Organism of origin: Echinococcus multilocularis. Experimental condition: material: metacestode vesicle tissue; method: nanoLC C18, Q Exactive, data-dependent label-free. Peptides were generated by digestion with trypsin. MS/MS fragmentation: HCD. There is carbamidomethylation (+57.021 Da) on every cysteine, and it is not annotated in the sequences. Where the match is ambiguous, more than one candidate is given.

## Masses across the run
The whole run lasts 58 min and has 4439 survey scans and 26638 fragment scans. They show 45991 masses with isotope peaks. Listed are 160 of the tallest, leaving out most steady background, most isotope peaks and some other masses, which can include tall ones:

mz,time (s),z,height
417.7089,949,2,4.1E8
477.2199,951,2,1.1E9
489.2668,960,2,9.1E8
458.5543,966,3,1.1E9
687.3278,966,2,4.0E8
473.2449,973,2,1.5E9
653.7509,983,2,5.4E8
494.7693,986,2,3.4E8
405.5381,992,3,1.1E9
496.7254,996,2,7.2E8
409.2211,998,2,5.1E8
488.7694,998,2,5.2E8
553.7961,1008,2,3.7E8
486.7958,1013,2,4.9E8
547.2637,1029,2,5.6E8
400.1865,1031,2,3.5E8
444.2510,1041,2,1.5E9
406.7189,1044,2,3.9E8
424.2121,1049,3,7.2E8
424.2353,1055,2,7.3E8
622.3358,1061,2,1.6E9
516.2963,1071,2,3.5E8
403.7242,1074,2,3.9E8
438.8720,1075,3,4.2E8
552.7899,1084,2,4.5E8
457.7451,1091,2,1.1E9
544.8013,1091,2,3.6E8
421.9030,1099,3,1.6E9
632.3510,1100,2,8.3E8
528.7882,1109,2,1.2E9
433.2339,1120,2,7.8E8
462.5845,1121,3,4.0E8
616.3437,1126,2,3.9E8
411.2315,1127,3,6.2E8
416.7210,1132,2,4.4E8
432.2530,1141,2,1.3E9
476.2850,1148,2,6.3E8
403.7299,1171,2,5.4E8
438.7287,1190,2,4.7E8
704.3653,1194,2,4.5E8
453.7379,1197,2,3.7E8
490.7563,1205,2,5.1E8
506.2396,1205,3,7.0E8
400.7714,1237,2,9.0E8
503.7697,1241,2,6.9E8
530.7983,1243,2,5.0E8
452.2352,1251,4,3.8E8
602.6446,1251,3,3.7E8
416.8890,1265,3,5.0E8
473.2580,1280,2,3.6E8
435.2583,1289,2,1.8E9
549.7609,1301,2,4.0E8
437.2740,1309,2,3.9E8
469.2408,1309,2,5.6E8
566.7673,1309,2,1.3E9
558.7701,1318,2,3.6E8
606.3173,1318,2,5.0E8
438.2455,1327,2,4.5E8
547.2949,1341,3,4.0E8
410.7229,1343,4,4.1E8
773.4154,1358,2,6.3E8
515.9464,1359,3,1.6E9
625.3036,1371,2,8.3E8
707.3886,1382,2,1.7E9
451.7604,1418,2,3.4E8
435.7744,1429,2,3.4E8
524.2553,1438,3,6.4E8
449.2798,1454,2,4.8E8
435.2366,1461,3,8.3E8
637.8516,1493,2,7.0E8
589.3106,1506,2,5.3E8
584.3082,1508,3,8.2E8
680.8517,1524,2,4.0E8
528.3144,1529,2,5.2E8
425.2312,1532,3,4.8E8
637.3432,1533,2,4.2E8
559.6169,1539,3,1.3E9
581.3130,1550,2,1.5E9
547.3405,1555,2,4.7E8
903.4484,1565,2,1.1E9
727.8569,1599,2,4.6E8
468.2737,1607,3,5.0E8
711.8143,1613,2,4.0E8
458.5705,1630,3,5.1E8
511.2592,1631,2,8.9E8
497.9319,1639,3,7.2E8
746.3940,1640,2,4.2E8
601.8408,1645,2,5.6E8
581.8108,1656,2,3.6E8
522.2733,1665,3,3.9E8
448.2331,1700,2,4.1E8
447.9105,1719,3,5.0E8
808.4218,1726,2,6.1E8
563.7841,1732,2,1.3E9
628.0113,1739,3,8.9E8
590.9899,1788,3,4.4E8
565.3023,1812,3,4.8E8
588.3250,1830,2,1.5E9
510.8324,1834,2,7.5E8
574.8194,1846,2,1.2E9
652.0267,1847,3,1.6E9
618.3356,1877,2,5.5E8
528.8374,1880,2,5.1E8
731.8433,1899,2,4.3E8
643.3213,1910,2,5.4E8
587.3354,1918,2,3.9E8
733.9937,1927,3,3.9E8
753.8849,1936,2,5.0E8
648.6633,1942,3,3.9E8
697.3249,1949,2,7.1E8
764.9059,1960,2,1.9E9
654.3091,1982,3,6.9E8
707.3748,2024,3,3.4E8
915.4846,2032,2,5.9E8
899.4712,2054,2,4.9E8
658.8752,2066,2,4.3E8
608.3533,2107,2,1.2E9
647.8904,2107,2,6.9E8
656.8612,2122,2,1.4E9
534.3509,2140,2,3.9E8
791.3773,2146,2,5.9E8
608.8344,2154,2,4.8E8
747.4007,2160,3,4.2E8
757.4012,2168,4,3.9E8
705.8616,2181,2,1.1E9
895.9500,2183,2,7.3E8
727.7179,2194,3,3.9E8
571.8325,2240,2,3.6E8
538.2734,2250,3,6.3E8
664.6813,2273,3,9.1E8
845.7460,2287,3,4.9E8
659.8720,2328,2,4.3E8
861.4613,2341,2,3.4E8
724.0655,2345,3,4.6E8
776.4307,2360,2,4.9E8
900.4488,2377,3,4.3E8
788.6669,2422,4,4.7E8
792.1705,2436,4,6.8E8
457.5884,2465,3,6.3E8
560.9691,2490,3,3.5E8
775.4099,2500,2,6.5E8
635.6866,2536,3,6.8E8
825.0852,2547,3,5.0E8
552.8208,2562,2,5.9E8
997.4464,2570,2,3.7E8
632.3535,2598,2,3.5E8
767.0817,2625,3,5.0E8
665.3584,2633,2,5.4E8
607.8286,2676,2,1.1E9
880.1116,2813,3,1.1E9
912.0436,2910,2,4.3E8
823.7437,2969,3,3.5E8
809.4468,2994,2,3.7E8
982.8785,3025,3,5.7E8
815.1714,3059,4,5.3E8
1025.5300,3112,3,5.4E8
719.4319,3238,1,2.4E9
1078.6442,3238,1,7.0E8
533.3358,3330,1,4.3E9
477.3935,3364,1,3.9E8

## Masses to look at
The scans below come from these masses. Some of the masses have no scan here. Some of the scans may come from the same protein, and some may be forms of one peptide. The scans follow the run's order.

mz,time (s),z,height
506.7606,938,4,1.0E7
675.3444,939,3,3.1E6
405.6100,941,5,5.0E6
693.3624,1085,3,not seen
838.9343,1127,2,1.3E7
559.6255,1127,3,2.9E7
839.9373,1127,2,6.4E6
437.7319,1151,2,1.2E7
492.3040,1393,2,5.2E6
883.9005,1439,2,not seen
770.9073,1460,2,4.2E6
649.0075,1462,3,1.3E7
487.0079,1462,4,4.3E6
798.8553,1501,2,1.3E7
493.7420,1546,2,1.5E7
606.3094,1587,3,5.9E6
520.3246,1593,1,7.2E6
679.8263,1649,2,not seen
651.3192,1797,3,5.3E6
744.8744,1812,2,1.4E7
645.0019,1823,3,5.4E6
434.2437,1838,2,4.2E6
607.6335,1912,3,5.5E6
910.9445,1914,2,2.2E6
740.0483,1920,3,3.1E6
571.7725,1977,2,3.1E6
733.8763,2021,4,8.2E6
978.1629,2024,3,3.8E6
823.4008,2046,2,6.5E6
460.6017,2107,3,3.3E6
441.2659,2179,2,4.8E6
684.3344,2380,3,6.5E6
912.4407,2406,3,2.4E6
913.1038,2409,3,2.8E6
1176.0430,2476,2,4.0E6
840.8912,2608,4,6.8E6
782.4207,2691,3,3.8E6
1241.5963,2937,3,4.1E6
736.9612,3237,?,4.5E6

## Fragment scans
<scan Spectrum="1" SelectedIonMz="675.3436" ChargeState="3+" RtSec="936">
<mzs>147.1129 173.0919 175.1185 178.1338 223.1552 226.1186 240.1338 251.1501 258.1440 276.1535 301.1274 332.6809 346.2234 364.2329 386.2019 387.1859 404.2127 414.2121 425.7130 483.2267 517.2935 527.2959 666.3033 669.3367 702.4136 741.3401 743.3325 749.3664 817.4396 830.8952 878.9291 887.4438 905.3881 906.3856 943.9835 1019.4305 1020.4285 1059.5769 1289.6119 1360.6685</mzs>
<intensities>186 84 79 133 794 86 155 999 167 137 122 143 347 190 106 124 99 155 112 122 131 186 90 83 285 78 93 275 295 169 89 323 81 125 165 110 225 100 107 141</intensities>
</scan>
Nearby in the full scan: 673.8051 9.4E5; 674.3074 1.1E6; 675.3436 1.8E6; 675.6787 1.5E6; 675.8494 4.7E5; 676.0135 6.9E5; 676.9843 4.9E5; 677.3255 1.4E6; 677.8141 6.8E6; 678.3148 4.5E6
Rank 1: HLIYHADDNKDGKLQEK (secure)
From: Reticulocalbin-3 (EmuJ_000781500, A0A068YDE7)
Interpreted peaks: y1+ at 147.1129, y2+ at 276.1535, y3+ at 404.2127, y4+ at 517.2935, y6+ at 702.4136, y7+ at 817.4396, y9+ at 1059.5769, y12+ at 1360.6685, y13++ at 749.3664, y14++ at 830.8952, y15++ at 887.4438, y16++ at 943.9835, b2+ at 251.1501, b3+ at 364.2329, b4+ at 527.2959, b5++ at 332.6809, b7++ at 425.7130, b8++ at 483.2267, y2-H2O+ at 258.1440, y3-H2O+ at 386.2019, y3-NH3+ at 387.1859, y15-NH3++ at 878.9291, b3-H2O+ at 346.2234, a2+ at 223.1552, parent-H2O+++ at 669.3367, int YH at 301.1274, int IYH at 414.2121

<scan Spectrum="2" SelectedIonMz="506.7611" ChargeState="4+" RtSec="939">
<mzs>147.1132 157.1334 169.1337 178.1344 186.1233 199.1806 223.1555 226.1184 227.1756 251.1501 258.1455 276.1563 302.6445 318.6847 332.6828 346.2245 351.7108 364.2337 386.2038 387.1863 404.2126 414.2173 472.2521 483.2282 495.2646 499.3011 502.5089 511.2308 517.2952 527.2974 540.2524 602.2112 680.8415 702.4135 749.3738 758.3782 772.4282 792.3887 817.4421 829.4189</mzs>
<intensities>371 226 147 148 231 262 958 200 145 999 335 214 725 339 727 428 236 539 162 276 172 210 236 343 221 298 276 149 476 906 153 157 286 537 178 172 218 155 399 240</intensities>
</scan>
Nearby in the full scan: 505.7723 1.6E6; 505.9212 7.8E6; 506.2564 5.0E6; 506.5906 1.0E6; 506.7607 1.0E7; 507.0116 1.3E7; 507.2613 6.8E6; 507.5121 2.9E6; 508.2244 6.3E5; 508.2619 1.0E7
Same neutral mass as scan 1, at another charge and at about the same time. Recurring here: scan 1's b8++, y1+, y2+, y3+, y4+, y6+, y7+ and y13++.
Rank 1: HLIYHADDNKDGKLQEK (secure)
From: Reticulocalbin-3 (EmuJ_000781500, A0A068YDE7)
Interpreted peaks: y1+ at 147.1132, y2+ at 276.1563, y3+ at 404.2126, y4+ at 517.2952, y6+ at 702.4135, y6++ at 351.7108, y7+ at 817.4421, y12++ at 680.8415, y13++ at 749.3738, b2+ at 251.1501, b3+ at 364.2337, b4+ at 527.2974, b5++ at 332.6828, b8++ at 483.2282, b9++ at 540.2524, y2-H2O+ at 258.1455, y3-H2O+ at 386.2038, y3-NH3+ at 387.1863, b3-H2O+ at 346.2245, a2+ at 223.1555, a4+ at 499.3011, parent-NH3++++ at 502.5089, int GK at 186.1233, int LI-CO at 199.1806, int LI at 227.1756, int IYH at 414.2173

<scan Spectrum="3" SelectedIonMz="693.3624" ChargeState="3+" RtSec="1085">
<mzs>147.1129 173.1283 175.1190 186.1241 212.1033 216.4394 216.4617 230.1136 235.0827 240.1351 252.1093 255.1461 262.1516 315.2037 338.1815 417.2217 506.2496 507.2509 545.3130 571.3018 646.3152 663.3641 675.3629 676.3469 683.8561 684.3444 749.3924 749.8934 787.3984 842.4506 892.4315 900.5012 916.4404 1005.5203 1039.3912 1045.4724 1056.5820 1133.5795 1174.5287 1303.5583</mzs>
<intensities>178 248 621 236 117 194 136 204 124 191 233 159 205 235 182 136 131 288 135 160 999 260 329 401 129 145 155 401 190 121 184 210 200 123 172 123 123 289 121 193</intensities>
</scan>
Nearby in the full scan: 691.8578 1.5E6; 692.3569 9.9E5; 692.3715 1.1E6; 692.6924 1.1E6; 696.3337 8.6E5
Rank 1: GATYGKPTNEGVNQLKNQR at M+3 (probable)
From: Ribosomal protein L15 (EmuJ_000252800, A0A087W238)
Interpreted peaks: y1+ at 175.1190, y3+ at 417.2217, y4+ at 545.3130, y7+ at 900.5012, y9+ at 1056.5820, y13++ at 749.3924, b3+ at 230.1136, b3-H2O+ at 212.1033, y13++ isotope at 749.8934

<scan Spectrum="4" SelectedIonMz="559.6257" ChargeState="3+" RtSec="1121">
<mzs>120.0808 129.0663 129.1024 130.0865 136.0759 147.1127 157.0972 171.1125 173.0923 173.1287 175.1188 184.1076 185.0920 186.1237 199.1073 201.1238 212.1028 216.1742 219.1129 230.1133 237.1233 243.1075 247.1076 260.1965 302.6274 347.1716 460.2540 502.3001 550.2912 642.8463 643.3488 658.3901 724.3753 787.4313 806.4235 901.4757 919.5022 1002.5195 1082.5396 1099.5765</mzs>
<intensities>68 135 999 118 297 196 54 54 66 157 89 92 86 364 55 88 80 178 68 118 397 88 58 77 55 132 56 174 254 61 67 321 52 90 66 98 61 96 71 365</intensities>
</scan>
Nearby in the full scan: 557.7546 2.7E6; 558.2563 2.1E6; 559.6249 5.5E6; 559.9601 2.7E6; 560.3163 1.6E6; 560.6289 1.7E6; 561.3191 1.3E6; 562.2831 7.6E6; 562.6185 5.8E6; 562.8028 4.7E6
Rank 1: GATYGKPTNEGVNQLK (secure)
From: Ribosomal protein L15 (EmuJ_000252800, A0A087W238)
Interpreted peaks: y1+ at 147.1127, y2+ at 260.1965, y4+ at 502.3001, y6+ at 658.3901, y7+ at 787.4313, y8+ at 901.4757, y9+ at 1002.5195, y10+ at 1099.5765, y10++ at 550.2912, y12++ at 642.8463, y13++ at 724.3753, b2+ at 129.0663, b3+ at 230.1133, y1-H2O+ at 129.1024, y1-NH3+ at 130.0865, y10-NH3+ at 1082.5396, b3-H2O+ at 212.1028, int GV at 157.0972, int PT-CO at 171.1125, int AT at 173.0923, int GK at 186.1237, int PT at 199.1073, int NQ at 243.1075, immonium Y at 136.0759, y12++ isotope at 643.3488

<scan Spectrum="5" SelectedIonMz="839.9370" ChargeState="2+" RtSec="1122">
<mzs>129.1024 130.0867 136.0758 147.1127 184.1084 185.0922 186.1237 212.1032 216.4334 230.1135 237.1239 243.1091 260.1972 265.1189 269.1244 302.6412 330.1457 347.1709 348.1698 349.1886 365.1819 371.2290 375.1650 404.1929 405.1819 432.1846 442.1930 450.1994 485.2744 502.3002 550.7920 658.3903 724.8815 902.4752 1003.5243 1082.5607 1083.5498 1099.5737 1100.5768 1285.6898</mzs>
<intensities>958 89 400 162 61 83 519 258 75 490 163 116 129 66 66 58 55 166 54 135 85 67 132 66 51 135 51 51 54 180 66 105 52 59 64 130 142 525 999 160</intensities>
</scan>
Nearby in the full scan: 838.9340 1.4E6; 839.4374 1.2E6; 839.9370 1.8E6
Rank 1: GATYGKPTNEGVNQLK at M+2 (uncertain); or GATYGKPTN(+0.98)EGVNQLK at M+1 (outside chance)
A deamidated peptide is hard to tell from a heavier isotope of the unmodified one.
From: Ribosomal protein L15 (EmuJ_000252800, A0A087W238)
Interpreted peaks (top candidate): y1+ at 147.1127, y2+ at 260.1972, y4+ at 502.3002, y6+ at 658.3903, y10+ at 1099.5737, b3+ at 230.1135, b5+ at 450.1994, y1-H2O+ at 129.1024, y1-NH3+ at 130.0867, y3-NH3+ at 371.2290, y4-NH3+ at 485.2744, y10-NH3+ at 1082.5607, b3-H2O+ at 212.1032, b4-H2O+ at 375.1650, b5-H2O+ at 432.1846, int YGK at 349.1886, int PTNE at 442.1930, immonium Y at 136.0758, y10+ isotope at 1100.5768

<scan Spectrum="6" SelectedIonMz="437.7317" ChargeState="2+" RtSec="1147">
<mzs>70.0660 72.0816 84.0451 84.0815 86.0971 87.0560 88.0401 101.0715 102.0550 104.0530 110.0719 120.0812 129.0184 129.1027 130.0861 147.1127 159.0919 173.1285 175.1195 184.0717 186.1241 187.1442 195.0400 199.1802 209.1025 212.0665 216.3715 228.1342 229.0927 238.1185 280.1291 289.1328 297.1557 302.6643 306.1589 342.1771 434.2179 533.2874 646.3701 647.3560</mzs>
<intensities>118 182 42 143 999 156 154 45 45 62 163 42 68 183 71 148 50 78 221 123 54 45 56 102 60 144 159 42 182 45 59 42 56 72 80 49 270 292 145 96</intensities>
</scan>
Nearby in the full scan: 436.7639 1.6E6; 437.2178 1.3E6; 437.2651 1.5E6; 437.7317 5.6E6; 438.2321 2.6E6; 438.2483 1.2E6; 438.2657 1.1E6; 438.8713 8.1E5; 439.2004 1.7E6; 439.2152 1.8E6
Rank 1: NNLVQMR (secure)
From: Ribosomal protein L15 (EmuJ_000252800, A0A087W238)
Interpreted peaks: y1+ at 175.1195, y2+ at 306.1589, y3+ at 434.2179, y4+ at 533.2874, y5+ at 646.3701, b2+ at 229.0927, b3+ at 342.1771, y2-NH3+ at 289.1328, b2-NH3+ at 212.0665, a1+ at 87.0560, int NL at 228.1342, immonium V at 72.0816, immonium Q-NH3 at 84.0451, immonium L/I at 86.0971, immonium Q at 101.0715, immonium M at 104.0530

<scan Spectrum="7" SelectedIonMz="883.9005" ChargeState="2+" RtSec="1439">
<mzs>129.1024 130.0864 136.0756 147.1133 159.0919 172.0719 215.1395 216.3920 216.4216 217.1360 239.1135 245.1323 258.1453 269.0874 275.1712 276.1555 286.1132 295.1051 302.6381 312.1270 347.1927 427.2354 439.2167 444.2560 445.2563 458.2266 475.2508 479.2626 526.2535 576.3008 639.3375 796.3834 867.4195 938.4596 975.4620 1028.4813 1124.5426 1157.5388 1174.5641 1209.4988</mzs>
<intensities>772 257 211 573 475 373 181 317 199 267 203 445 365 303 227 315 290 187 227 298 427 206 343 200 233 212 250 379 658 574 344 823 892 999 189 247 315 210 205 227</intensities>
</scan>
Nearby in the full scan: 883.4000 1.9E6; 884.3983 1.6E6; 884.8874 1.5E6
Rank 1: NGGGAGNNWAAGYTQAEK at M+1 (secure)
From: Tubulin gamma chain (EmuJ_001099700, A0A068YIY8)
Interpreted peaks: y1+ at 147.1133, y2+ at 276.1555, y3+ at 347.1927, y4+ at 475.2508, y5+ at 576.3008, y7+ at 796.3834, y8+ at 867.4195, y9+ at 938.4596, y10+ at 1124.5426, b2+ at 172.0719, b4+ at 286.1132, y1-H2O+ at 129.1024, y1-NH3+ at 130.0864, y2-H2O+ at 258.1453, y4-NH3+ at 458.2266, b4-NH3+ at 269.0874, immonium Y at 136.0756, immonium W at 159.0919

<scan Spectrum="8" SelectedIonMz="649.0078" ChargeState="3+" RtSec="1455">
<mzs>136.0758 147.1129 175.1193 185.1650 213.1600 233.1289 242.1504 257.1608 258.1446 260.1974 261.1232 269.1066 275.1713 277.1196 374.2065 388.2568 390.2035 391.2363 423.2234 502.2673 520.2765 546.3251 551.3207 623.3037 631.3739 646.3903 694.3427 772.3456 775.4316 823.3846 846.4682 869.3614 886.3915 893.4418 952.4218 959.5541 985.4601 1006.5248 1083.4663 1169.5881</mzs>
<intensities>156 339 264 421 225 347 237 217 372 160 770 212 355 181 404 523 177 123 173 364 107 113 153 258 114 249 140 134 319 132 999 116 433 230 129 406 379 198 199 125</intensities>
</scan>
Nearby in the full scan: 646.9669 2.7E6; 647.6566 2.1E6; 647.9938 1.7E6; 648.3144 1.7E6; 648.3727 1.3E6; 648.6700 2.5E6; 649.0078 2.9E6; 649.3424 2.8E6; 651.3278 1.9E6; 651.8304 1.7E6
Rank 1: KIDQDGDNVIAETELKR at M+1 (probable)
From: Reticulocalbin-3 (EmuJ_000781500, A0A068YDE7)
Interpreted peaks: y1+ at 175.1193, y5+ at 646.3903, y6+ at 775.4316, y7+ at 846.4682, y8+ at 959.5541, b7+ at 772.3456, b8+ at 886.3915, b9+ at 985.4601, b11+ at 1169.5881, b8-NH3+ at 869.3614

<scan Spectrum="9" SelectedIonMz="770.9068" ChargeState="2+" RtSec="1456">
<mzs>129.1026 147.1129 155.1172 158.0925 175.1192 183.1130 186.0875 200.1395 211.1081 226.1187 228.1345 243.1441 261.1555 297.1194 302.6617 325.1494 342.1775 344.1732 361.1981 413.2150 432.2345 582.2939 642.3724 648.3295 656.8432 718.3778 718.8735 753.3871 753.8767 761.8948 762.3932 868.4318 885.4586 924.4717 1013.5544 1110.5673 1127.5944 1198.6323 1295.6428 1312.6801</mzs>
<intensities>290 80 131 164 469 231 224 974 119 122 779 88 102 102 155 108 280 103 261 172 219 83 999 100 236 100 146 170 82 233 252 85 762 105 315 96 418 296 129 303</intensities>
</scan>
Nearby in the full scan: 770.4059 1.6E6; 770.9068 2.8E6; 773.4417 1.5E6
Rank 1: NLNANKNEPLAWR at M+1 (secure)
From: Reticulocalbin-3 (EmuJ_000781500, A0A068YDE7)
Interpreted peaks: y1+ at 175.1192, y2+ at 361.1981, y3+ at 432.2345, y5+ at 642.3724, y7+ at 885.4586, y8+ at 1013.5544, y9+ at 1127.5944, y10+ at 1198.6323, y11+ at 1312.6801, y11++ at 656.8432, b2+ at 228.1345, b3+ at 342.1775, b4+ at 413.2150, y1-NH3+ at 158.0925, y2-NH3+ at 344.1732, y7-NH3+ at 868.4318, y9-NH3+ at 1110.5673, y11-NH3+ at 1295.6428, y11-NH3++ at 648.3295, b2-NH3+ at 211.1081, b3-NH3+ at 325.1494, a2+ at 200.1395, parent-NH3++ at 761.8948, int NA at 186.0875, int NK at 243.1441, parent-NH3++ isotope at 762.3932

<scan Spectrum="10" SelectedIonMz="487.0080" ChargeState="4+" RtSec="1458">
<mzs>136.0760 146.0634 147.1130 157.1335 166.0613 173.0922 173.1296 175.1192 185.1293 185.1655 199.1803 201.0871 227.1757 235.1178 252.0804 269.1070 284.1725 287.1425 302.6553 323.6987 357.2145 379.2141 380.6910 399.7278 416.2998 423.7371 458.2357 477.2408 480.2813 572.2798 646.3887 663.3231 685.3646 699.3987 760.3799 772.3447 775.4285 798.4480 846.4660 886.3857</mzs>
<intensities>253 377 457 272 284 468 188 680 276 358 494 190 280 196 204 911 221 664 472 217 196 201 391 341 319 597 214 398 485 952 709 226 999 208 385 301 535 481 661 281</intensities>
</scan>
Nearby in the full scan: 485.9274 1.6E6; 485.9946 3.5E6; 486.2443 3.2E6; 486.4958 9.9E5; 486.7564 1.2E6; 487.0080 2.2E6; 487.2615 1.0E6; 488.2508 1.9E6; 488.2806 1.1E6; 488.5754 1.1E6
Rank 1: KIDQDGDNVIAETELKR at M+1 (secure)
From: Reticulocalbin-3 (EmuJ_000781500, A0A068YDE7)
Interpreted peaks: y1+ at 175.1192, y3+ at 416.2998, y5+ at 646.3887, y5++ at 323.6987, y6+ at 775.4285, y7+ at 846.4660, y7++ at 423.7371, y8++ at 480.2813, b3+ at 357.2145, b7+ at 772.3447, b8+ at 886.3857, y6-H2O++ at 379.2141

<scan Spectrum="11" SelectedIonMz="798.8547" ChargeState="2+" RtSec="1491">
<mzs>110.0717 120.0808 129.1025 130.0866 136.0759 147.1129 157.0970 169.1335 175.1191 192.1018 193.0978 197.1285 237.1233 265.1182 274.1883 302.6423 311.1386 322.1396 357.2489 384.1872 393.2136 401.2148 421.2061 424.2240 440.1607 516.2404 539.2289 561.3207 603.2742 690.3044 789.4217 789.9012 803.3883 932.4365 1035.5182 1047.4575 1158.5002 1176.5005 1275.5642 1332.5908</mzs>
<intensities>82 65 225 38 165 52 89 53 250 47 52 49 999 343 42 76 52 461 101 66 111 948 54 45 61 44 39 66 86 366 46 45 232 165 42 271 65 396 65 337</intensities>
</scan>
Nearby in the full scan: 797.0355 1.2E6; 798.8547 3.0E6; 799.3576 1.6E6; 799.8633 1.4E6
Rank 1: TYGVEDEISSDPER (secure)
From: Reticulocalbin-3 (EmuJ_000781500, A0A068YDE7)
Interpreted peaks: y1+ at 175.1191, y3+ at 401.2148, y4+ at 516.2404, y5+ at 603.2742, y6+ at 690.3044, y7+ at 803.3883, y8+ at 932.4365, y9+ at 1047.4575, y10+ at 1176.5005, y11+ at 1275.5642, y12+ at 1332.5908, b2+ at 265.1182, b3+ at 322.1396, b4+ at 421.2061, y3-NH3+ at 384.1872, y10-H2O+ at 1158.5002, a2+ at 237.1233, a4+ at 393.2136, int GV-CO at 129.1025, int GV at 157.0970, immonium Y at 136.0759

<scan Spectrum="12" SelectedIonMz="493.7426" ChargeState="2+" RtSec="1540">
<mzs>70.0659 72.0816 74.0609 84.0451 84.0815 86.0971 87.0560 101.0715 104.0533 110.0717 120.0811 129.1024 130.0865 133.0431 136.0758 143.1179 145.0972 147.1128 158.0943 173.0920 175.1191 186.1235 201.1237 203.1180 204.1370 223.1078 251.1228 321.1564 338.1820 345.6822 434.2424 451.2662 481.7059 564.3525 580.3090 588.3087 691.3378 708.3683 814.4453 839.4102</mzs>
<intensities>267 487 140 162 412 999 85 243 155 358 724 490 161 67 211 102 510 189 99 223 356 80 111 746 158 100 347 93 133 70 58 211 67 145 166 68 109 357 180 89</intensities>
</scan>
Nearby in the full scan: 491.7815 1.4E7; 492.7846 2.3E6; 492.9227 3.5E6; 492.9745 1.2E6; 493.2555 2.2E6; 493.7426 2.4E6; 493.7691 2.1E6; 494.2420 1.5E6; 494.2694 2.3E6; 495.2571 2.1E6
Rank 1: FMQELYR (secure)
From: Ribosomal protein L15 (EmuJ_000252800, A0A087W238)
Interpreted peaks: y1+ at 175.1191, y2+ at 338.1820, y3+ at 451.2662, y4+ at 580.3090, y5+ at 708.3683, y6+ at 839.4102, y1-NH3+ at 158.0943, y2-NH3+ at 321.1564, y3-NH3+ at 434.2424, y5-NH3+ at 691.3378, y5-H2O++ at 345.6822, a2+ at 251.1228, immonium E-H2O at 84.0451, immonium L/I at 86.0971, immonium Q at 101.0715, immonium M at 104.0533, immonium F at 120.0811, immonium Y at 136.0758

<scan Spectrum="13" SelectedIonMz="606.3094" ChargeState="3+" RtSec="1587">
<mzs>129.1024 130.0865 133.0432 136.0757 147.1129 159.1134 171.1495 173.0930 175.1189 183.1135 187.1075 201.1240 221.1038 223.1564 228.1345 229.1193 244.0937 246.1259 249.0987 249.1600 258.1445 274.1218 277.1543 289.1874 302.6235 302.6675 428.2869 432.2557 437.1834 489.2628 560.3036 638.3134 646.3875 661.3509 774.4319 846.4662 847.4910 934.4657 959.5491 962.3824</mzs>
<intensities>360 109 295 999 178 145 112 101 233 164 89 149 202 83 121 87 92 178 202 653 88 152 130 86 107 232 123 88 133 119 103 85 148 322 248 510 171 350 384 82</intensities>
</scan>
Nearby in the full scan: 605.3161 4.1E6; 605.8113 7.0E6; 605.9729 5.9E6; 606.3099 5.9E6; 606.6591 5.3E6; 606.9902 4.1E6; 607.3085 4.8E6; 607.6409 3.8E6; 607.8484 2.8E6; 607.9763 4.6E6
Rank 1: IDQDGDNVIAETELKR at M+1 (probable)
From: Reticulocalbin-3 (EmuJ_000781500, A0A068YDE7)
Interpreted peaks: y1+ at 175.1189, y5+ at 646.3875, y7+ at 846.4662, y8+ at 959.5491, b2+ at 229.1193, a2+ at 201.1240

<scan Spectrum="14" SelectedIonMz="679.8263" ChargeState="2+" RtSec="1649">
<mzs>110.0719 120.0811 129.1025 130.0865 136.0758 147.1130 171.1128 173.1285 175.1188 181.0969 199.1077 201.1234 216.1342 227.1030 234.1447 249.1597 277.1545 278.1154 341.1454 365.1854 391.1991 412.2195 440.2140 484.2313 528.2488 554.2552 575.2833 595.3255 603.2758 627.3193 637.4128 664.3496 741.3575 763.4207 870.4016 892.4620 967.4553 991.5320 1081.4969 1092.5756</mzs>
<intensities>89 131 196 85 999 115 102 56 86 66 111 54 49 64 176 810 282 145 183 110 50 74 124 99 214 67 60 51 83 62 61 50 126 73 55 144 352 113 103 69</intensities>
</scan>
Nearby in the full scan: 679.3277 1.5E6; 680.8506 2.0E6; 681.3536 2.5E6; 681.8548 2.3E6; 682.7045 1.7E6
Rank 1: LYNPENVYMSK at M+1 (secure)
From: Tubulin gamma chain (EmuJ_001099700, A0A068YIY8)
Interpreted peaks: y1+ at 147.1130, y2+ at 234.1447, y3+ at 365.1854, y4+ at 528.2488, y5+ at 627.3193, y6+ at 741.3575, y7+ at 870.4016, y8+ at 967.4553, y8++ at 484.2313, y9+ at 1081.4969, b2+ at 277.1545, b3+ at 391.1991, y1-H2O+ at 129.1025, y1-NH3+ at 130.0865, y2-H2O+ at 216.1342, a2+ at 249.1597, int PE-CO at 199.1077, int PE at 227.1030, int YN at 278.1154, int NPE at 341.1454, int PENV at 440.2140, int PENVY at 603.2758, immonium Y at 136.0758

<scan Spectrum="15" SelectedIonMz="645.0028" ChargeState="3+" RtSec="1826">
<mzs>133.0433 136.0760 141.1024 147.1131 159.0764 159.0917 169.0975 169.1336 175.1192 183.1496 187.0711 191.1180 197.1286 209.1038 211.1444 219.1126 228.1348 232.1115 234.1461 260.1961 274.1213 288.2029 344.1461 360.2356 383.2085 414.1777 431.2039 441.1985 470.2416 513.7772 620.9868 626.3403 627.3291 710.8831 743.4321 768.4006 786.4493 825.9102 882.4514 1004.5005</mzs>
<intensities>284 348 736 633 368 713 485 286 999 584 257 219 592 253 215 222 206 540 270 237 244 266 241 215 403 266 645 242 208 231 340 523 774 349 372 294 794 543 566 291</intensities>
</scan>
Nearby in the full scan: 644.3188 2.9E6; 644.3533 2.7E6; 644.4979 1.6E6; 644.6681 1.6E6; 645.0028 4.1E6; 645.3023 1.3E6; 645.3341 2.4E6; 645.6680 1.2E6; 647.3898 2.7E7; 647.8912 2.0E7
Rank 1: APLDDWGQKEKEQFLK at M+1 (probable)
From: Reticulocalbin-3 (EmuJ_000781500, A0A068YDE7)
Interpreted peaks: y1+ at 147.1131, y2+ at 260.1961, y11++ at 710.8831, y12++ at 768.4006, y13++ at 825.9102, y14++ at 882.4514, y15+++ at 620.9868, b2+ at 169.0975, a2+ at 141.1024, int LDD at 344.1461, int PLDD at 441.1985, immonium W at 159.0917

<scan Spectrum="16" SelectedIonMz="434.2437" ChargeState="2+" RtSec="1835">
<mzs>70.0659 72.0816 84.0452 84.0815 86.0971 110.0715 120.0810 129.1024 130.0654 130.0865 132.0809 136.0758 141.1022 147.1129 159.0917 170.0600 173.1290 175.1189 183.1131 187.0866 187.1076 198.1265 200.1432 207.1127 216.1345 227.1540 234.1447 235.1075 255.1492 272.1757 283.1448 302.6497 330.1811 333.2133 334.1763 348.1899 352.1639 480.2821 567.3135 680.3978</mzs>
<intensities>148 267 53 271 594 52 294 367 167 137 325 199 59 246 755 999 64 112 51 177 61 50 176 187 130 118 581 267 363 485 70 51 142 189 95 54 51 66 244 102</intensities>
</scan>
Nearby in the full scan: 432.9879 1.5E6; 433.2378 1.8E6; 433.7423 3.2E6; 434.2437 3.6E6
Rank 1: WISFVSK at M+1 (secure)
From: Reticulocalbin-3 (EmuJ_000781500, A0A068YDE7)
Interpreted peaks: y1+ at 147.1129, y2+ at 234.1447, y3+ at 333.2133, y4+ at 480.2821, y5+ at 567.3135, y6+ at 680.3978, y1-H2O+ at 129.1024, y1-NH3+ at 130.0865, y2-H2O+ at 216.1345, a2+ at 272.1757, int VS at 187.1076, int SF-CO at 207.1127, int SF at 235.1075, int ISF-H2O at 330.1811, int SFV at 334.1763, int ISF at 348.1899, immonium V at 72.0816, immonium K-NH3 at 84.0815, immonium L/I at 86.0971, immonium F at 120.0810, immonium W at 159.0917

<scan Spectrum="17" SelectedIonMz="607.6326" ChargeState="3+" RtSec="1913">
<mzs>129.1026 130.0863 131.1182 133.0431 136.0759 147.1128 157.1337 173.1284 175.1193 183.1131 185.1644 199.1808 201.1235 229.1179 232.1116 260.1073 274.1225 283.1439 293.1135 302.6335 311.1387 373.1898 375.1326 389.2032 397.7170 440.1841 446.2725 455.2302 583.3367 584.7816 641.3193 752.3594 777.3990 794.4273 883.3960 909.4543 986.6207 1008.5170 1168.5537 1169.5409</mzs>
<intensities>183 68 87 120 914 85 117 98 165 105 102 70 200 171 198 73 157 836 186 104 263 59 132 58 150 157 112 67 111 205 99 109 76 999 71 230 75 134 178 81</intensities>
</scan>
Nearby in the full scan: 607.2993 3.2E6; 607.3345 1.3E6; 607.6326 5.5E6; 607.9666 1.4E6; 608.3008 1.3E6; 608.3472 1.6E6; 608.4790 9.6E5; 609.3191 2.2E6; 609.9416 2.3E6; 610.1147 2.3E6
Rank 1: FYEVICVDPNHSAIR at M+1 (secure)
From: Ribosomal protein L15 (EmuJ_000252800, A0A087W238)
Interpreted peaks: y1+ at 175.1193, y4+ at 446.2725, y5+ at 583.3367, y7+ at 794.4273, y7++ at 397.7170, y8+ at 909.4543, y8++ at 455.2302, y9+ at 1008.5170, y10+ at 1168.5537, y10++ at 584.7816, y11++ at 641.3193, b2+ at 311.1387, b3+ at 440.1841, y7-NH3+ at 777.3990, y7-NH3++ at 389.2032, a2+ at 283.1439, int EV-CO at 201.1235, int EV at 229.1179, int CV-CO at 232.1116, int CV at 260.1073, int IC at 274.1225, int YE at 293.1135, int VIC at 373.1898, int CVD at 375.1326, immonium C(cam) at 133.0431, immonium Y at 136.0759

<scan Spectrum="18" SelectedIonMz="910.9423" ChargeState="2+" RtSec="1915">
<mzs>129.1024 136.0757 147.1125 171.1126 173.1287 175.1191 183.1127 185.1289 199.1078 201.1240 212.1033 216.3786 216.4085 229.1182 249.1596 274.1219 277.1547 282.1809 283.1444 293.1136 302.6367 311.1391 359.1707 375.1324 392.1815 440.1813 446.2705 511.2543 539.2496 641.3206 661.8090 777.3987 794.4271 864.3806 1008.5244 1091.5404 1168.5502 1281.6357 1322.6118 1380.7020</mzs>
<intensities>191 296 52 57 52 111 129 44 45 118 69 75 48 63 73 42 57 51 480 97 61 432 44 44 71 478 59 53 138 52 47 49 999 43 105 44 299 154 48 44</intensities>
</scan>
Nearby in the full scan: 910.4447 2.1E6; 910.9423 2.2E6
Rank 1: FYEVICVDPNHSAIR at M+1 (secure)
From: Ribosomal protein L15 (EmuJ_000252800, A0A087W238)
Interpreted peaks: y1+ at 175.1191, y4+ at 446.2705, y7+ at 794.4271, y9+ at 1008.5244, y10+ at 1168.5502, y11+ at 1281.6357, y11++ at 641.3206, y12+ at 1380.7020, b2+ at 311.1391, b3+ at 440.1813, b4+ at 539.2496, y7-NH3+ at 777.3987, a2+ at 283.1444, a4+ at 511.2543, int AI at 185.1289, int EV-CO at 201.1240, int PN at 212.1033, int EV at 229.1182, int IC at 274.1219, int YE at 293.1136, int CVD at 375.1324, int YEV at 392.1815, immonium Y at 136.0757

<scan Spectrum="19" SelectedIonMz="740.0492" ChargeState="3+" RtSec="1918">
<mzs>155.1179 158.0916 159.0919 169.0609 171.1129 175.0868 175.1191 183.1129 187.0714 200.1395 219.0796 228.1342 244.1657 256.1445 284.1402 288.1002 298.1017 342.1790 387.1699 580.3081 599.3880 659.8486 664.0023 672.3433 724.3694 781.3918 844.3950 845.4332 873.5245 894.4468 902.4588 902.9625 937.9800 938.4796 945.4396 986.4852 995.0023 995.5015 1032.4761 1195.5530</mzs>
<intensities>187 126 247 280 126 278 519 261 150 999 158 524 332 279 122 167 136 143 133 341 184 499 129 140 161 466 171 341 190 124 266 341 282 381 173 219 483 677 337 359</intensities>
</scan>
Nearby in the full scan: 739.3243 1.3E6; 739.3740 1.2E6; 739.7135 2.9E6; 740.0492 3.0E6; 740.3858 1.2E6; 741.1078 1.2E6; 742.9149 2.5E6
Rank 1: NLNANKNEPLAWRDYLER at M+2 (secure)
From: Reticulocalbin-3 (EmuJ_000781500, A0A068YDE7)
Interpreted peaks: y1+ at 175.1191, y4+ at 580.3081, y10++ at 659.8486, y11++ at 724.3694, y12++ at 781.3918, y13++ at 845.4332, y14++ at 902.4588, y15++ at 937.9800, y16++ at 995.0023, b2+ at 228.1342, b3+ at 342.1790, y1-NH3+ at 158.0916, y16-NH3++ at 986.4852, a2+ at 200.1395, immonium W at 159.0919, y14++ isotope at 902.9625, y15++ isotope at 938.4796, y16++ isotope at 995.5015

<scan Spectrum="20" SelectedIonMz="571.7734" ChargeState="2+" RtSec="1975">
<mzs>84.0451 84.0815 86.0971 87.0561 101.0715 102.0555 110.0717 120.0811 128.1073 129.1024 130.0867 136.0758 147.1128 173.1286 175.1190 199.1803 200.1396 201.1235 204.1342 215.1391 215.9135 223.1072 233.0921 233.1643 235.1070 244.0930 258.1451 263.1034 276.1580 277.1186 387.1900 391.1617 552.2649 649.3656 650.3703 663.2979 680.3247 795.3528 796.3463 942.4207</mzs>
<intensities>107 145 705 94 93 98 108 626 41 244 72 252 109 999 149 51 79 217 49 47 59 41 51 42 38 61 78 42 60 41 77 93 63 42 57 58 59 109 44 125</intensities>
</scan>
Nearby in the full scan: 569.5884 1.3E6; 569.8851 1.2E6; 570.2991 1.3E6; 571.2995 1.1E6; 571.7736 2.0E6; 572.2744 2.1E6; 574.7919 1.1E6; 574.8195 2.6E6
Rank 1: SLFDQFEEK (secure)
From: Mps one binder kinase activator 3 (EmuJ_000714800, A0A068YBM7)
Interpreted peaks: y1+ at 147.1128, y2+ at 276.1580, y4+ at 552.2649, y5+ at 680.3247, y6+ at 795.3528, y7+ at 942.4207, b2+ at 201.1235, y1-H2O+ at 129.1024, y1-NH3+ at 130.0867, y2-H2O+ at 258.1451, y3-H2O+ at 387.1900, y5-NH3+ at 663.2979, a2+ at 173.1286, int FD-CO at 235.1070, int DQ at 244.0930, int FD at 263.1034, int FE at 277.1186, int FDQ at 391.1617, immonium E-H2O at 84.0451, immonium K-NH3 at 84.0815, immonium L/I at 86.0971, immonium Q at 101.0715, immonium E at 102.0555, immonium F at 120.0811

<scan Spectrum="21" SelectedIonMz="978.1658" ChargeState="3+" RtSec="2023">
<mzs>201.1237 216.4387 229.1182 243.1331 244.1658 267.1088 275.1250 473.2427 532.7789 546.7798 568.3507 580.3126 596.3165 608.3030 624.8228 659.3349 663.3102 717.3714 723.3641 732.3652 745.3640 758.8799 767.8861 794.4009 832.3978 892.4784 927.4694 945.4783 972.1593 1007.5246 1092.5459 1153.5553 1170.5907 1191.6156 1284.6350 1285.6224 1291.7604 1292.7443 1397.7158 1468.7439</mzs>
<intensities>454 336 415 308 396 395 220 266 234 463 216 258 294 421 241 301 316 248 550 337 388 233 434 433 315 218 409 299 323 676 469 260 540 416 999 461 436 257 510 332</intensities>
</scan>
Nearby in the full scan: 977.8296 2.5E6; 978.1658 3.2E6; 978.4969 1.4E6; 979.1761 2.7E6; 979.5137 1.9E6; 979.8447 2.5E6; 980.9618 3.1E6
Rank 1: EVLEHHSLFVGSQALNYGRPLGHEEL at M+1 (secure)
From: Reticulocalbin-3 (EmuJ_000781500, A0A068YDE7)
Interpreted peaks: y7+ at 794.4009, y9+ at 1007.5246, y10+ at 1170.5907, y11+ at 1284.6350, y12+ at 1397.7158, y13+ at 1468.7439, b2+ at 229.1182, b5+ at 608.3030, b6+ at 745.3640, b7+ at 832.3978, b8+ at 945.4783, b8++ at 473.2427, b9+ at 1092.5459, b9++ at 546.7798, b10+ at 1191.6156, b10++ at 596.3165, b11++ at 624.8228, b13++ at 732.3652, b14++ at 767.8861, y2-H2O+ at 243.1331, y10-NH3+ at 1153.5553, b8-H2O+ at 927.4694, b12-H2O++ at 659.3349, b13-H2O++ at 723.3641, b14-H2O++ at 758.8799, a2+ at 201.1237, a5+ at 580.3126, a6+ at 717.3714, parent-NH3+++ at 972.1593, int EH at 267.1088, int HH at 275.1250, int PLGHEE at 663.3102

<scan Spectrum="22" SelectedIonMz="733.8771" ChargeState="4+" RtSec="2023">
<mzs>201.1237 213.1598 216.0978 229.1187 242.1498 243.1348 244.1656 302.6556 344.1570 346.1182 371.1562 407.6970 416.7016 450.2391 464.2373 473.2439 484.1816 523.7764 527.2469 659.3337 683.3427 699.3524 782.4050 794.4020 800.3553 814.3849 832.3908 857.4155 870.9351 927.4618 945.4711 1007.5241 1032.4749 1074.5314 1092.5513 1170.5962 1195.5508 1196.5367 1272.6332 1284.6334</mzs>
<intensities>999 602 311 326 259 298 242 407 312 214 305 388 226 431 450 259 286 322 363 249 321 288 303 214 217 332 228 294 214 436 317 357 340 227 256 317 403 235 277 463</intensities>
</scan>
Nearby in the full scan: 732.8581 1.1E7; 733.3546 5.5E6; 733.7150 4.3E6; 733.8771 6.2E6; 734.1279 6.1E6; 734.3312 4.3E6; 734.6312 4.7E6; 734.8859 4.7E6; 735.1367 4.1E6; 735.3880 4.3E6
Rank 1: EVLEHHSLFVGSQALNYGRPLGHEEL at M+1 (probable)
From: Reticulocalbin-3 (EmuJ_000781500, A0A068YDE7)
Interpreted peaks: y4+ at 527.2469, y7+ at 794.4020, y9+ at 1007.5241, y10+ at 1170.5962, y11+ at 1284.6334, y12++ at 699.3524, y16++ at 870.9351, b2+ at 229.1187, b7+ at 832.3908, b7++ at 416.7016, b8+ at 945.4711, b8++ at 473.2439, b9+ at 1092.5513, y2-H2O+ at 243.1348, b7-H2O+ at 814.3849, b7-H2O++ at 407.6970, b8-H2O+ at 927.4618, b8-H2O++ at 464.2373, b9-H2O+ at 1074.5314, b12-H2O++ at 659.3337, a2+ at 201.1237, int VL at 213.1598, int SQ at 216.0978, int GSQA at 344.1570

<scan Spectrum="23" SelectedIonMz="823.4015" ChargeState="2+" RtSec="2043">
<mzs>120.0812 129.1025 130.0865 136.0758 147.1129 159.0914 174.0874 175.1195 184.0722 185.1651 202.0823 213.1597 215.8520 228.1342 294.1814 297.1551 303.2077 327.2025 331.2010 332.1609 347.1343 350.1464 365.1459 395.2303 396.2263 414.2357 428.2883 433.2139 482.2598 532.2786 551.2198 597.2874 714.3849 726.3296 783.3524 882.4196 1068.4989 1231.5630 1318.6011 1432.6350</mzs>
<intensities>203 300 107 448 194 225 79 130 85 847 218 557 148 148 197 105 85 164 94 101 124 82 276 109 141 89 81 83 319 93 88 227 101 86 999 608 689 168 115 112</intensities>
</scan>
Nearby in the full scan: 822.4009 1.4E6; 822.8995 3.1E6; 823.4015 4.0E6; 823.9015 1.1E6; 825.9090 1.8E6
Rank 1: VLNSYWVGEDSTFK at M+1 (secure)
From: Ribosomal protein L15 (EmuJ_000252800, A0A087W238)
Interpreted peaks: y1+ at 147.1129, y2+ at 294.1814, y3+ at 395.2303, y4+ at 482.2598, y5+ at 597.2874, y6+ at 726.3296, y7+ at 783.3524, y8+ at 882.4196, y9+ at 1068.4989, y10+ at 1231.5630, y11+ at 1318.6011, y12+ at 1432.6350, b2+ at 213.1597, b3+ at 327.2025, b4+ at 414.2357, y1-H2O+ at 129.1025, y1-NH3+ at 130.0865, b4-H2O+ at 396.2263, a2+ at 185.1651, int NS-CO at 174.0874, int NS-H2O at 184.0722, int NS at 202.0823, int LN at 228.1342, int NSY-H2O at 347.1343, int NSY at 365.1459, immonium F at 120.0812, immonium Y at 136.0758, immonium W at 159.0914

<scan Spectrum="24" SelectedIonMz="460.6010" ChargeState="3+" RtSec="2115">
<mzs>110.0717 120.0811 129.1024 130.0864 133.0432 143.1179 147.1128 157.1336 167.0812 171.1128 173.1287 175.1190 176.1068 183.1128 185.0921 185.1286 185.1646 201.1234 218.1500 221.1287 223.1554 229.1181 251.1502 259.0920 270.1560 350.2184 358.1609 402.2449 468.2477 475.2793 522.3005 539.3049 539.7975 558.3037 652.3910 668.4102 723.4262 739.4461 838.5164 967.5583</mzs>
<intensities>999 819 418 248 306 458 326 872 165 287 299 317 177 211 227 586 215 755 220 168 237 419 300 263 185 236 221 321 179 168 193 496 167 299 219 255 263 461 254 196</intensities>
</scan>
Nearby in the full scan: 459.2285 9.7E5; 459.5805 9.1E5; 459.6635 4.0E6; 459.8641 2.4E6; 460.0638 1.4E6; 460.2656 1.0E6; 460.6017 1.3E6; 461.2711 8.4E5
Rank 1: LAVEEVASHILAK (secure)
From: DCC interacting protein 13 beta (EmuJ_000769900, A0A068Y5Q7)
Interpreted peaks: y1+ at 147.1128, y2+ at 218.1500, y6+ at 668.4102, y7+ at 739.4461, y8+ at 838.5164, y9+ at 967.5583, b2+ at 185.1286, y1-H2O+ at 129.1024, y1-NH3+ at 130.0864, y2-NH3+ at 201.1234, y9-H2O++ at 475.2793, y10-H2O++ at 539.7975, a2+ at 157.1336, int AV-CO at 143.1179, int AV at 171.1128, int HI-CO at 223.1554, int VE at 229.1181, int HI at 251.1502, int EE at 259.0920, int VEE at 358.1609, immonium H at 110.0717
Probable co-eluting peptide: LVHIDRPLACVPSLAIHLNR [z=5] - y1+ at 175.1190, b3+ at 350.2184, y3+ at 402.2449, y4+ at 539.3049, y5+ at 652.3910, y6+ at 723.4262

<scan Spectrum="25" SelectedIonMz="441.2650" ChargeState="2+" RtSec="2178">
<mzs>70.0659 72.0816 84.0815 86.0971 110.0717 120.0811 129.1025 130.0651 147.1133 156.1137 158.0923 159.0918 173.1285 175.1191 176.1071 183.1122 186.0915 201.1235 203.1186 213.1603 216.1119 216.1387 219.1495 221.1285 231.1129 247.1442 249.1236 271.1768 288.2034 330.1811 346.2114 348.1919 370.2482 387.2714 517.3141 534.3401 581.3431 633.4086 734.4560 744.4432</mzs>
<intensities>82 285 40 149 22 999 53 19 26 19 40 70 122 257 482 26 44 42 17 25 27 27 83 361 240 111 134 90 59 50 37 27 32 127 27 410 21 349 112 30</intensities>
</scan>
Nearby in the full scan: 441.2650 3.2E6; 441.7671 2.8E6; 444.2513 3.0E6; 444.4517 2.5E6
Rank 1: FTVFVLR (secure)
From: Mps one binder kinase activator 3 (EmuJ_000714800, A0A068YBM7)
Interpreted peaks: y1+ at 175.1191, y2+ at 288.2034, y3+ at 387.2714, y4+ at 534.3401, y5+ at 633.4086, y6+ at 734.4560, b2+ at 249.1236, b3+ at 348.1919, y1-NH3+ at 158.0923, y2-NH3+ at 271.1768, y3-NH3+ at 370.2482, y4-NH3+ at 517.3141, b2-H2O+ at 231.1129, b3-H2O+ at 330.1811, a2+ at 221.1285, int TV-CO at 173.1285, int TV-H2O at 183.1122, int TV at 201.1235, int VL at 213.1603, int VF-CO at 219.1495, int VF at 247.1442, int VFV at 346.2114, immonium V at 72.0816, immonium L/I at 86.0971, immonium F at 120.0811

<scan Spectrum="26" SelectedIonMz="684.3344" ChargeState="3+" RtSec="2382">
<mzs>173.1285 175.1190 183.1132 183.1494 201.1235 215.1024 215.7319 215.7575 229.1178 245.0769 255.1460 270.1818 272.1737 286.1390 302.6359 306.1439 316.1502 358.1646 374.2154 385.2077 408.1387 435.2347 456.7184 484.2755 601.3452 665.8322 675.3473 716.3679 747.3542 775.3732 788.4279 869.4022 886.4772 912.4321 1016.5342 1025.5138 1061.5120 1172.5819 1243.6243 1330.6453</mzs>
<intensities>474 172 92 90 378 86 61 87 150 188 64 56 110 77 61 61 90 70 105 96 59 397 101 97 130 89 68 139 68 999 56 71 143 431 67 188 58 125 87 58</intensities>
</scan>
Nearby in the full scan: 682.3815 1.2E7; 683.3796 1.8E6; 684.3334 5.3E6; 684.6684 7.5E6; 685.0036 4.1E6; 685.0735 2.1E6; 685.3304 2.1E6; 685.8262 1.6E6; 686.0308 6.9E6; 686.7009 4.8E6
Rank 1: LSLDEYSAFLHPQDYPR (secure)
From: Reticulocalbin-3 (EmuJ_000781500, A0A068YDE7)
Interpreted peaks: y1+ at 175.1190, y2+ at 272.1737, y3+ at 435.2347, y6+ at 775.3732, y7+ at 912.4321, y7++ at 456.7184, y8+ at 1025.5138, y9+ at 1172.5819, y10+ at 1243.6243, y11+ at 1330.6453, y11++ at 665.8322, y12++ at 747.3542, y14++ at 869.4022, b2+ at 201.1235, y2-NH3+ at 255.1460, b2-H2O+ at 183.1132, a2+ at 173.1285, int LD at 229.1178, int DE at 245.0769, int SAF at 306.1439, int SLD at 316.1502, int DEY at 408.1387

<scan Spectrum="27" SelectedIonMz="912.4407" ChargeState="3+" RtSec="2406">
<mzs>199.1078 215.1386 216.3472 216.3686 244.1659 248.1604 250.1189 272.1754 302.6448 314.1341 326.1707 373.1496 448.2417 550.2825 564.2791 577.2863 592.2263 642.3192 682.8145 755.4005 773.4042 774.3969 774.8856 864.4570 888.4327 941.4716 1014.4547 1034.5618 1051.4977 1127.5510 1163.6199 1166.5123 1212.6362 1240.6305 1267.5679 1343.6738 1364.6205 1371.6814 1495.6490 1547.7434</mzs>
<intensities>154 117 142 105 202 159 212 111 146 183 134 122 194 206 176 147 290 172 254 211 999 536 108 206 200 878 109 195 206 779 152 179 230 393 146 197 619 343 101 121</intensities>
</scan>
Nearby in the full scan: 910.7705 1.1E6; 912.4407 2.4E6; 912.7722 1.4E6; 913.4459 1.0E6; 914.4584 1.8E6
Rank 1: LDRQEIGEWIMPTDYDPVEAETK (probable)
From: Reticulocalbin-3 (EmuJ_000781500, A0A068YDE7)
Interpreted peaks: y2+ at 248.1604, y4+ at 448.2417, y5+ at 577.2863, y7+ at 773.4042, y8+ at 888.4327, y9+ at 1051.4977, y10+ at 1166.5123, y11+ at 1267.5679, y12+ at 1364.6205, y12++ at 682.8145, y13+ at 1495.6490, b5+ at 642.3192, b6+ at 755.4005, b8+ at 941.4716, b9+ at 1127.5510, b9++ at 564.2791, b10+ at 1240.6305, b11+ at 1371.6814, a10+ at 1212.6362, a11+ at 1343.6738, int PT at 199.1078, int PTD at 314.1341, int PVE at 326.1707, int GEW at 373.1496, int PTDYD at 592.2263

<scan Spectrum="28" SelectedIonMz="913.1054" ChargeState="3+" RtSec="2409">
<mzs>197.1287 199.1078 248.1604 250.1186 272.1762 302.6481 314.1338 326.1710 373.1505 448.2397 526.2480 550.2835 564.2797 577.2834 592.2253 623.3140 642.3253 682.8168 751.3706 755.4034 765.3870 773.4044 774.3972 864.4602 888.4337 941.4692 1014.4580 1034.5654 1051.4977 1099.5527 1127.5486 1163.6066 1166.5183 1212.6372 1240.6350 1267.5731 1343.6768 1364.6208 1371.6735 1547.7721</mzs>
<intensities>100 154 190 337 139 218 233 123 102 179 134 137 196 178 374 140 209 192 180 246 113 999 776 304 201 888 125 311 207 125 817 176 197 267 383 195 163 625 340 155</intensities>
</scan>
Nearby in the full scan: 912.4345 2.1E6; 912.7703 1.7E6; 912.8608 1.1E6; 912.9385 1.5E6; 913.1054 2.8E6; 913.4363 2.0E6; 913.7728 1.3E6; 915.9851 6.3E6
Rank 1: LDRQEIGEWIMPTDYDPVEAETK at M+2 (secure)
From: Reticulocalbin-3 (EmuJ_000781500, A0A068YDE7)
Interpreted peaks: y2+ at 248.1604, y4+ at 448.2397, y5+ at 577.2834, y7+ at 773.4044, y8+ at 888.4337, y9+ at 1051.4977, y9++ at 526.2480, y10+ at 1166.5183, y11+ at 1267.5731, y12+ at 1364.6208, y12++ at 682.8168, b5+ at 642.3253, b6+ at 755.4034, b8+ at 941.4692, b9+ at 1127.5486, b9++ at 564.2797, b10+ at 1240.6350, b11+ at 1371.6735, a9+ at 1099.5527, a10+ at 1212.6372, a11+ at 1343.6768, int PV at 197.1287, int PT at 199.1078, int PTD at 314.1338, int PVE at 326.1710, int GEW at 373.1505, int PTDYD at 592.2253

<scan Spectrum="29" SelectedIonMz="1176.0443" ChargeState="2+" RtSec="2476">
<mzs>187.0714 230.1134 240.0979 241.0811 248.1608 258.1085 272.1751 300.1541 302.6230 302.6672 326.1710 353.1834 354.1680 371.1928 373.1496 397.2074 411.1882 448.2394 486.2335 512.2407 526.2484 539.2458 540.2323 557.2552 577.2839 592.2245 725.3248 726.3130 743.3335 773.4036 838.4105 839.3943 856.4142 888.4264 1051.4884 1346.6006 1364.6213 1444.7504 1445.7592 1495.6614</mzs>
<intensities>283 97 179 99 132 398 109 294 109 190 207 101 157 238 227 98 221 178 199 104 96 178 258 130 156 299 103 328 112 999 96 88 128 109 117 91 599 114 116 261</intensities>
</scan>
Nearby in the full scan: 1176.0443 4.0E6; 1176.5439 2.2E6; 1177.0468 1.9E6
Against scan 27, this peptide measures about 384.23 Da lighter. Shared peaks include scan 27's y2+, y4+, y5+, y7+, y8+, y9+, y12+ and y13+. Moved by the same mass: scan 27's b8+ to 557.2552 (b5+ here), b9+ to 743.3335 (b6+ here), b10+ to 856.4142 (b7+ here).
Rank 1: QEIGEWIMPTDYDPVEAETK (secure)
From: Reticulocalbin-3 (EmuJ_000781500, A0A068YDE7)
Interpreted peaks: y2+ at 248.1608, y4+ at 448.2394, y5+ at 577.2839, y7+ at 773.4036, y8+ at 888.4264, y9+ at 1051.4884, y12+ at 1364.6213, y13+ at 1495.6614, b2+ at 258.1085, b3+ at 371.1928, b5+ at 557.2552, b6+ at 743.3335, b7+ at 856.4142, y12-H2O+ at 1346.6006, b2-H2O+ at 240.0979, b2-NH3+ at 241.0811, b3-H2O+ at 353.1834, b3-NH3+ at 354.1680, b4-NH3+ at 411.1882, b5-H2O+ at 539.2458, b5-NH3+ at 540.2323, b6-H2O+ at 725.3248, b6-NH3+ at 726.3130, b7-H2O+ at 838.4105, b7-NH3+ at 839.3943, a2+ at 230.1134, int GE at 187.0714, int EIG at 300.1541, int PVE at 326.1710, int GEW at 373.1496, int PVEA at 397.2074, int IGEW at 486.2335, int PVEAE at 526.2484, int PTDYD at 592.2245

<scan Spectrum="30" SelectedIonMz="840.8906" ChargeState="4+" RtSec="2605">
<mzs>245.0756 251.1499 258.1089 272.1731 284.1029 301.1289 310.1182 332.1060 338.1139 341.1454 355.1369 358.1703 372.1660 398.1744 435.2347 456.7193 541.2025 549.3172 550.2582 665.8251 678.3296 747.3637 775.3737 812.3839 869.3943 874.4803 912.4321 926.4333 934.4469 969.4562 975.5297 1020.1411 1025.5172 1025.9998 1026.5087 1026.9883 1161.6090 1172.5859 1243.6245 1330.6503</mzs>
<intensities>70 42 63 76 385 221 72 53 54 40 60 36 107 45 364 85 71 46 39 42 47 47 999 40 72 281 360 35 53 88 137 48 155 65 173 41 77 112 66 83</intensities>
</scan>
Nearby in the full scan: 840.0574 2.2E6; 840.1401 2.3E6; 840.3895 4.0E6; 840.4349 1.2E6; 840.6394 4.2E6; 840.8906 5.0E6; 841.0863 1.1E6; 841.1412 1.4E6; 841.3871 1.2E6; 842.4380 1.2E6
Rank 1: WNAADMNFDNKLSLDEYSAFLHPQDYPR at M+3 (probable)
From: Reticulocalbin-3 (EmuJ_000781500, A0A068YDE7)
Interpreted peaks: y2+ at 272.1731, y3+ at 435.2347, y4+ at 550.2582, y5+ at 678.3296, y6+ at 775.3737, y7+ at 912.4321, y7++ at 456.7193, y8+ at 1025.5172, y9+ at 1172.5859, y10+ at 1243.6245, y11+ at 1330.6503, y11++ at 665.8251, y12++ at 747.3637, y14++ at 869.3943, y16++ at 969.4562, y17++ at 1025.9998, b2+ at 301.1289, b3+ at 372.1660, b2-NH3+ at 284.1029, b3-NH3+ at 355.1369, b5-NH3+ at 541.2025, int DE at 245.0756, int LH at 251.1499, int AAD at 258.1089, int PQD at 341.1454, int DNK at 358.1703, y17++ isotope at 1026.5087

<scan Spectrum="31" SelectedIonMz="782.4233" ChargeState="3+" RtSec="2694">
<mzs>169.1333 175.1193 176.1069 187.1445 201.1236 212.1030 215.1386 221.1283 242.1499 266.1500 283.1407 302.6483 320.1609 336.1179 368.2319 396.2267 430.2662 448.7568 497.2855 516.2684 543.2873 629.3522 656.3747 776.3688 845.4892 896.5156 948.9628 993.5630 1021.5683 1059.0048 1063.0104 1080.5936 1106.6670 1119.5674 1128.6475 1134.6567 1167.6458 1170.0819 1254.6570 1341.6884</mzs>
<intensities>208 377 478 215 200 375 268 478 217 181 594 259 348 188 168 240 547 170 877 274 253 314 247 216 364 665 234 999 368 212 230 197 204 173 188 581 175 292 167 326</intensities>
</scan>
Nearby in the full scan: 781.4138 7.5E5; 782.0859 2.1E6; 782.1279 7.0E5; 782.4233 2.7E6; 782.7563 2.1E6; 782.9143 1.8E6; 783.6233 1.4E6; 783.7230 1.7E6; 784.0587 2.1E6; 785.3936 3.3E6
Rank 1: FTPNAIFLVSSSSPPAVLGHFR at M+1 (probable)
From: DCC interacting protein 13 beta (EmuJ_000769900, A0A068Y5Q7)
Interpreted peaks: y1+ at 175.1193, y4+ at 516.2684, y5+ at 629.3522, y8+ at 896.5156, y8++ at 448.7568, y9+ at 993.5630, y9++ at 497.2855, y10+ at 1080.5936, y12+ at 1254.6570, y13+ at 1341.6884, a2+ at 221.1283, int PPA at 266.1500, int PNA at 283.1407, int PNAI at 396.2267, int PNAIFL at 656.3747

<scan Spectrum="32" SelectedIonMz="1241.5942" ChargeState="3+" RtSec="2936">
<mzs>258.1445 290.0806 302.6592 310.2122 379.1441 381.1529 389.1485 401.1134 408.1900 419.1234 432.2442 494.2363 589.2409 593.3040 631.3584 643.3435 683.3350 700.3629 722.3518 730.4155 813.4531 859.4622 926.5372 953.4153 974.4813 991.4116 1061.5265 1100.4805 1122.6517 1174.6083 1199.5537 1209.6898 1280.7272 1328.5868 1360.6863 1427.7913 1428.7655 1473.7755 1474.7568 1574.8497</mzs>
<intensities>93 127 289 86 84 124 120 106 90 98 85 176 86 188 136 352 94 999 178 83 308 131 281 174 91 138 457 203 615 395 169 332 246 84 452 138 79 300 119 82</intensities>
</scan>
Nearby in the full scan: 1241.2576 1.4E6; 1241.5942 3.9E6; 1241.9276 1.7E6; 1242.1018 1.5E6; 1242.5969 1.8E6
Rank 1: not identified

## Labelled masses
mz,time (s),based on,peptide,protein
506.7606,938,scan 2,HLIYHADDNKDGKLQEK,Reticulocalbin-3 (A0A068YDE7)
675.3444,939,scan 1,HLIYHADDNKDGKLQEK,Reticulocalbin-3 (A0A068YDE7)
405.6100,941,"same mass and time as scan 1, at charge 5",HLIYHADDNKDGKLQEK,Reticulocalbin-3 (A0A068YDE7)
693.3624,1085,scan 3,GATYGKPTNEGVNQLKNQR at M+3,Ribosomal protein L15 (A0A087W238)
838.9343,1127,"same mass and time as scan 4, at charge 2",GATYGKPTNEGVNQLK,Ribosomal protein L15 (A0A087W238)
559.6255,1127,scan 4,GATYGKPTNEGVNQLK,Ribosomal protein L15 (A0A087W238)
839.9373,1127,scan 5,GATYGKPTNEGVNQLK at M+2 (uncertain),Ribosomal protein L15 (A0A087W238)
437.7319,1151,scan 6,NNLVQMR,Ribosomal protein L15 (A0A087W238)
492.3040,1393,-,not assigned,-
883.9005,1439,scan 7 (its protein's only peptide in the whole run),NGGGAGNNWAAGYTQAEK at M+1,Tubulin gamma chain (A0A068YIY8) (rests on one peptide)
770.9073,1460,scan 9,NLNANKNEPLAWR at M+1,Reticulocalbin-3 (A0A068YDE7)
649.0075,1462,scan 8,KIDQDGDNVIAETELKR at M+1,Reticulocalbin-3 (A0A068YDE7)
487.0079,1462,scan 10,KIDQDGDNVIAETELKR at M+1,Reticulocalbin-3 (A0A068YDE7)
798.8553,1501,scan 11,TYGVEDEISSDPER,Reticulocalbin-3 (A0A068YDE7)
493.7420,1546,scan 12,FMQELYR,Ribosomal protein L15 (A0A087W238)
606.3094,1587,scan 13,IDQDGDNVIAETELKR at M+1,Reticulocalbin-3 (A0A068YDE7)
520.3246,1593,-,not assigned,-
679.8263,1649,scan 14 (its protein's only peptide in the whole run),LYNPENVYMSK at M+1,Tubulin gamma chain (A0A068YIY8) (rests on one peptide)
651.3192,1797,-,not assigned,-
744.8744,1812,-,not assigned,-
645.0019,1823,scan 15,APLDDWGQKEKEQFLK at M+1,Reticulocalbin-3 (A0A068YDE7)
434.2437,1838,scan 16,WISFVSK at M+1,Reticulocalbin-3 (A0A068YDE7)
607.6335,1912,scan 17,FYEVICVDPNHSAIR at M+1,Ribosomal protein L15 (A0A087W238)
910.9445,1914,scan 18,FYEVICVDPNHSAIR at M+1,Ribosomal protein L15 (A0A087W238)
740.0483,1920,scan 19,NLNANKNEPLAWRDYLER at M+2,Reticulocalbin-3 (A0A068YDE7)
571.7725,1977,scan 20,SLFDQFEEK,Mps one binder kinase activator 3 (A0A068YBM7)
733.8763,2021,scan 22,EVLEHHSLFVGSQALNYGRPLGHEEL at M+1,Reticulocalbin-3 (A0A068YDE7)
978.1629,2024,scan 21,EVLEHHSLFVGSQALNYGRPLGHEEL at M+1,Reticulocalbin-3 (A0A068YDE7)
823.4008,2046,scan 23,VLNSYWVGEDSTFK at M+1,Ribosomal protein L15 (A0A087W238)
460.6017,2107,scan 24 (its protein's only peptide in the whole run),LAVEEVASHILAK,DCC interacting protein 13 beta (A0A068Y5Q7) (rests on one peptide)
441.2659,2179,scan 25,FTVFVLR,Mps one binder kinase activator 3 (A0A068YBM7)
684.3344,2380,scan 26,LSLDEYSAFLHPQDYPR,Reticulocalbin-3 (A0A068YDE7)
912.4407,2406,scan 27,LDRQEIGEWIMPTDYDPVEAETK,Reticulocalbin-3 (A0A068YDE7)
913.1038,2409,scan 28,LDRQEIGEWIMPTDYDPVEAETK at M+2,Reticulocalbin-3 (A0A068YDE7)
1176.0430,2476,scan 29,QEIGEWIMPTDYDPVEAETK,Reticulocalbin-3 (A0A068YDE7)
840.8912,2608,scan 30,WNAADMNFDNKLSLDEYSAFLHPQDYPR at M+3,Reticulocalbin-3 (A0A068YDE7)
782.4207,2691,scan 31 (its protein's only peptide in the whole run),FTPNAIFLVSSSSPPAVLGHFR at M+1,DCC interacting protein 13 beta (A0A068Y5Q7) (rests on one peptide)
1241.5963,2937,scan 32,not assigned,-
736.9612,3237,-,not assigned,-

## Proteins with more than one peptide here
- Scans 1, 2, 8, 9, 10, 11, 13, 15, 16, 19, 21, 22, 26, 27, 28, 29 and 30: 13 peptides of Reticulocalbin-3 (EmuJ_000781500, A0A068YDE7). These scans cover residues 75-98, 111-142, 157-184, 226-241 and 251-316 of its 316 residues.
- Scans 3, 4, 5, 6, 12, 17, 18 and 23: 6 peptides of Ribosomal protein L15 (EmuJ_000252800, A0A087W238). These scans cover residues 6-12, 78-96, 115-143 and 195-201 of its 204 residues.
- Scans 7 and 14: 2 peptides of Tubulin gamma chain (EmuJ_001099700, A0A068YIY8). These scans cover residues 85-113 of its 468 residues.
- Scans 20 and 25: 2 peptides of Mps one binder kinase activator 3 (EmuJ_000714800, A0A068YBM7). These scans cover residues 174-182 and 189-195 of its 245 residues.
- Scans 24 and 31: 2 peptides of DCC interacting protein 13 beta (EmuJ_000769900, A0A068Y5Q7). These scans cover residues 542-554 and 570-591 of its 745 residues.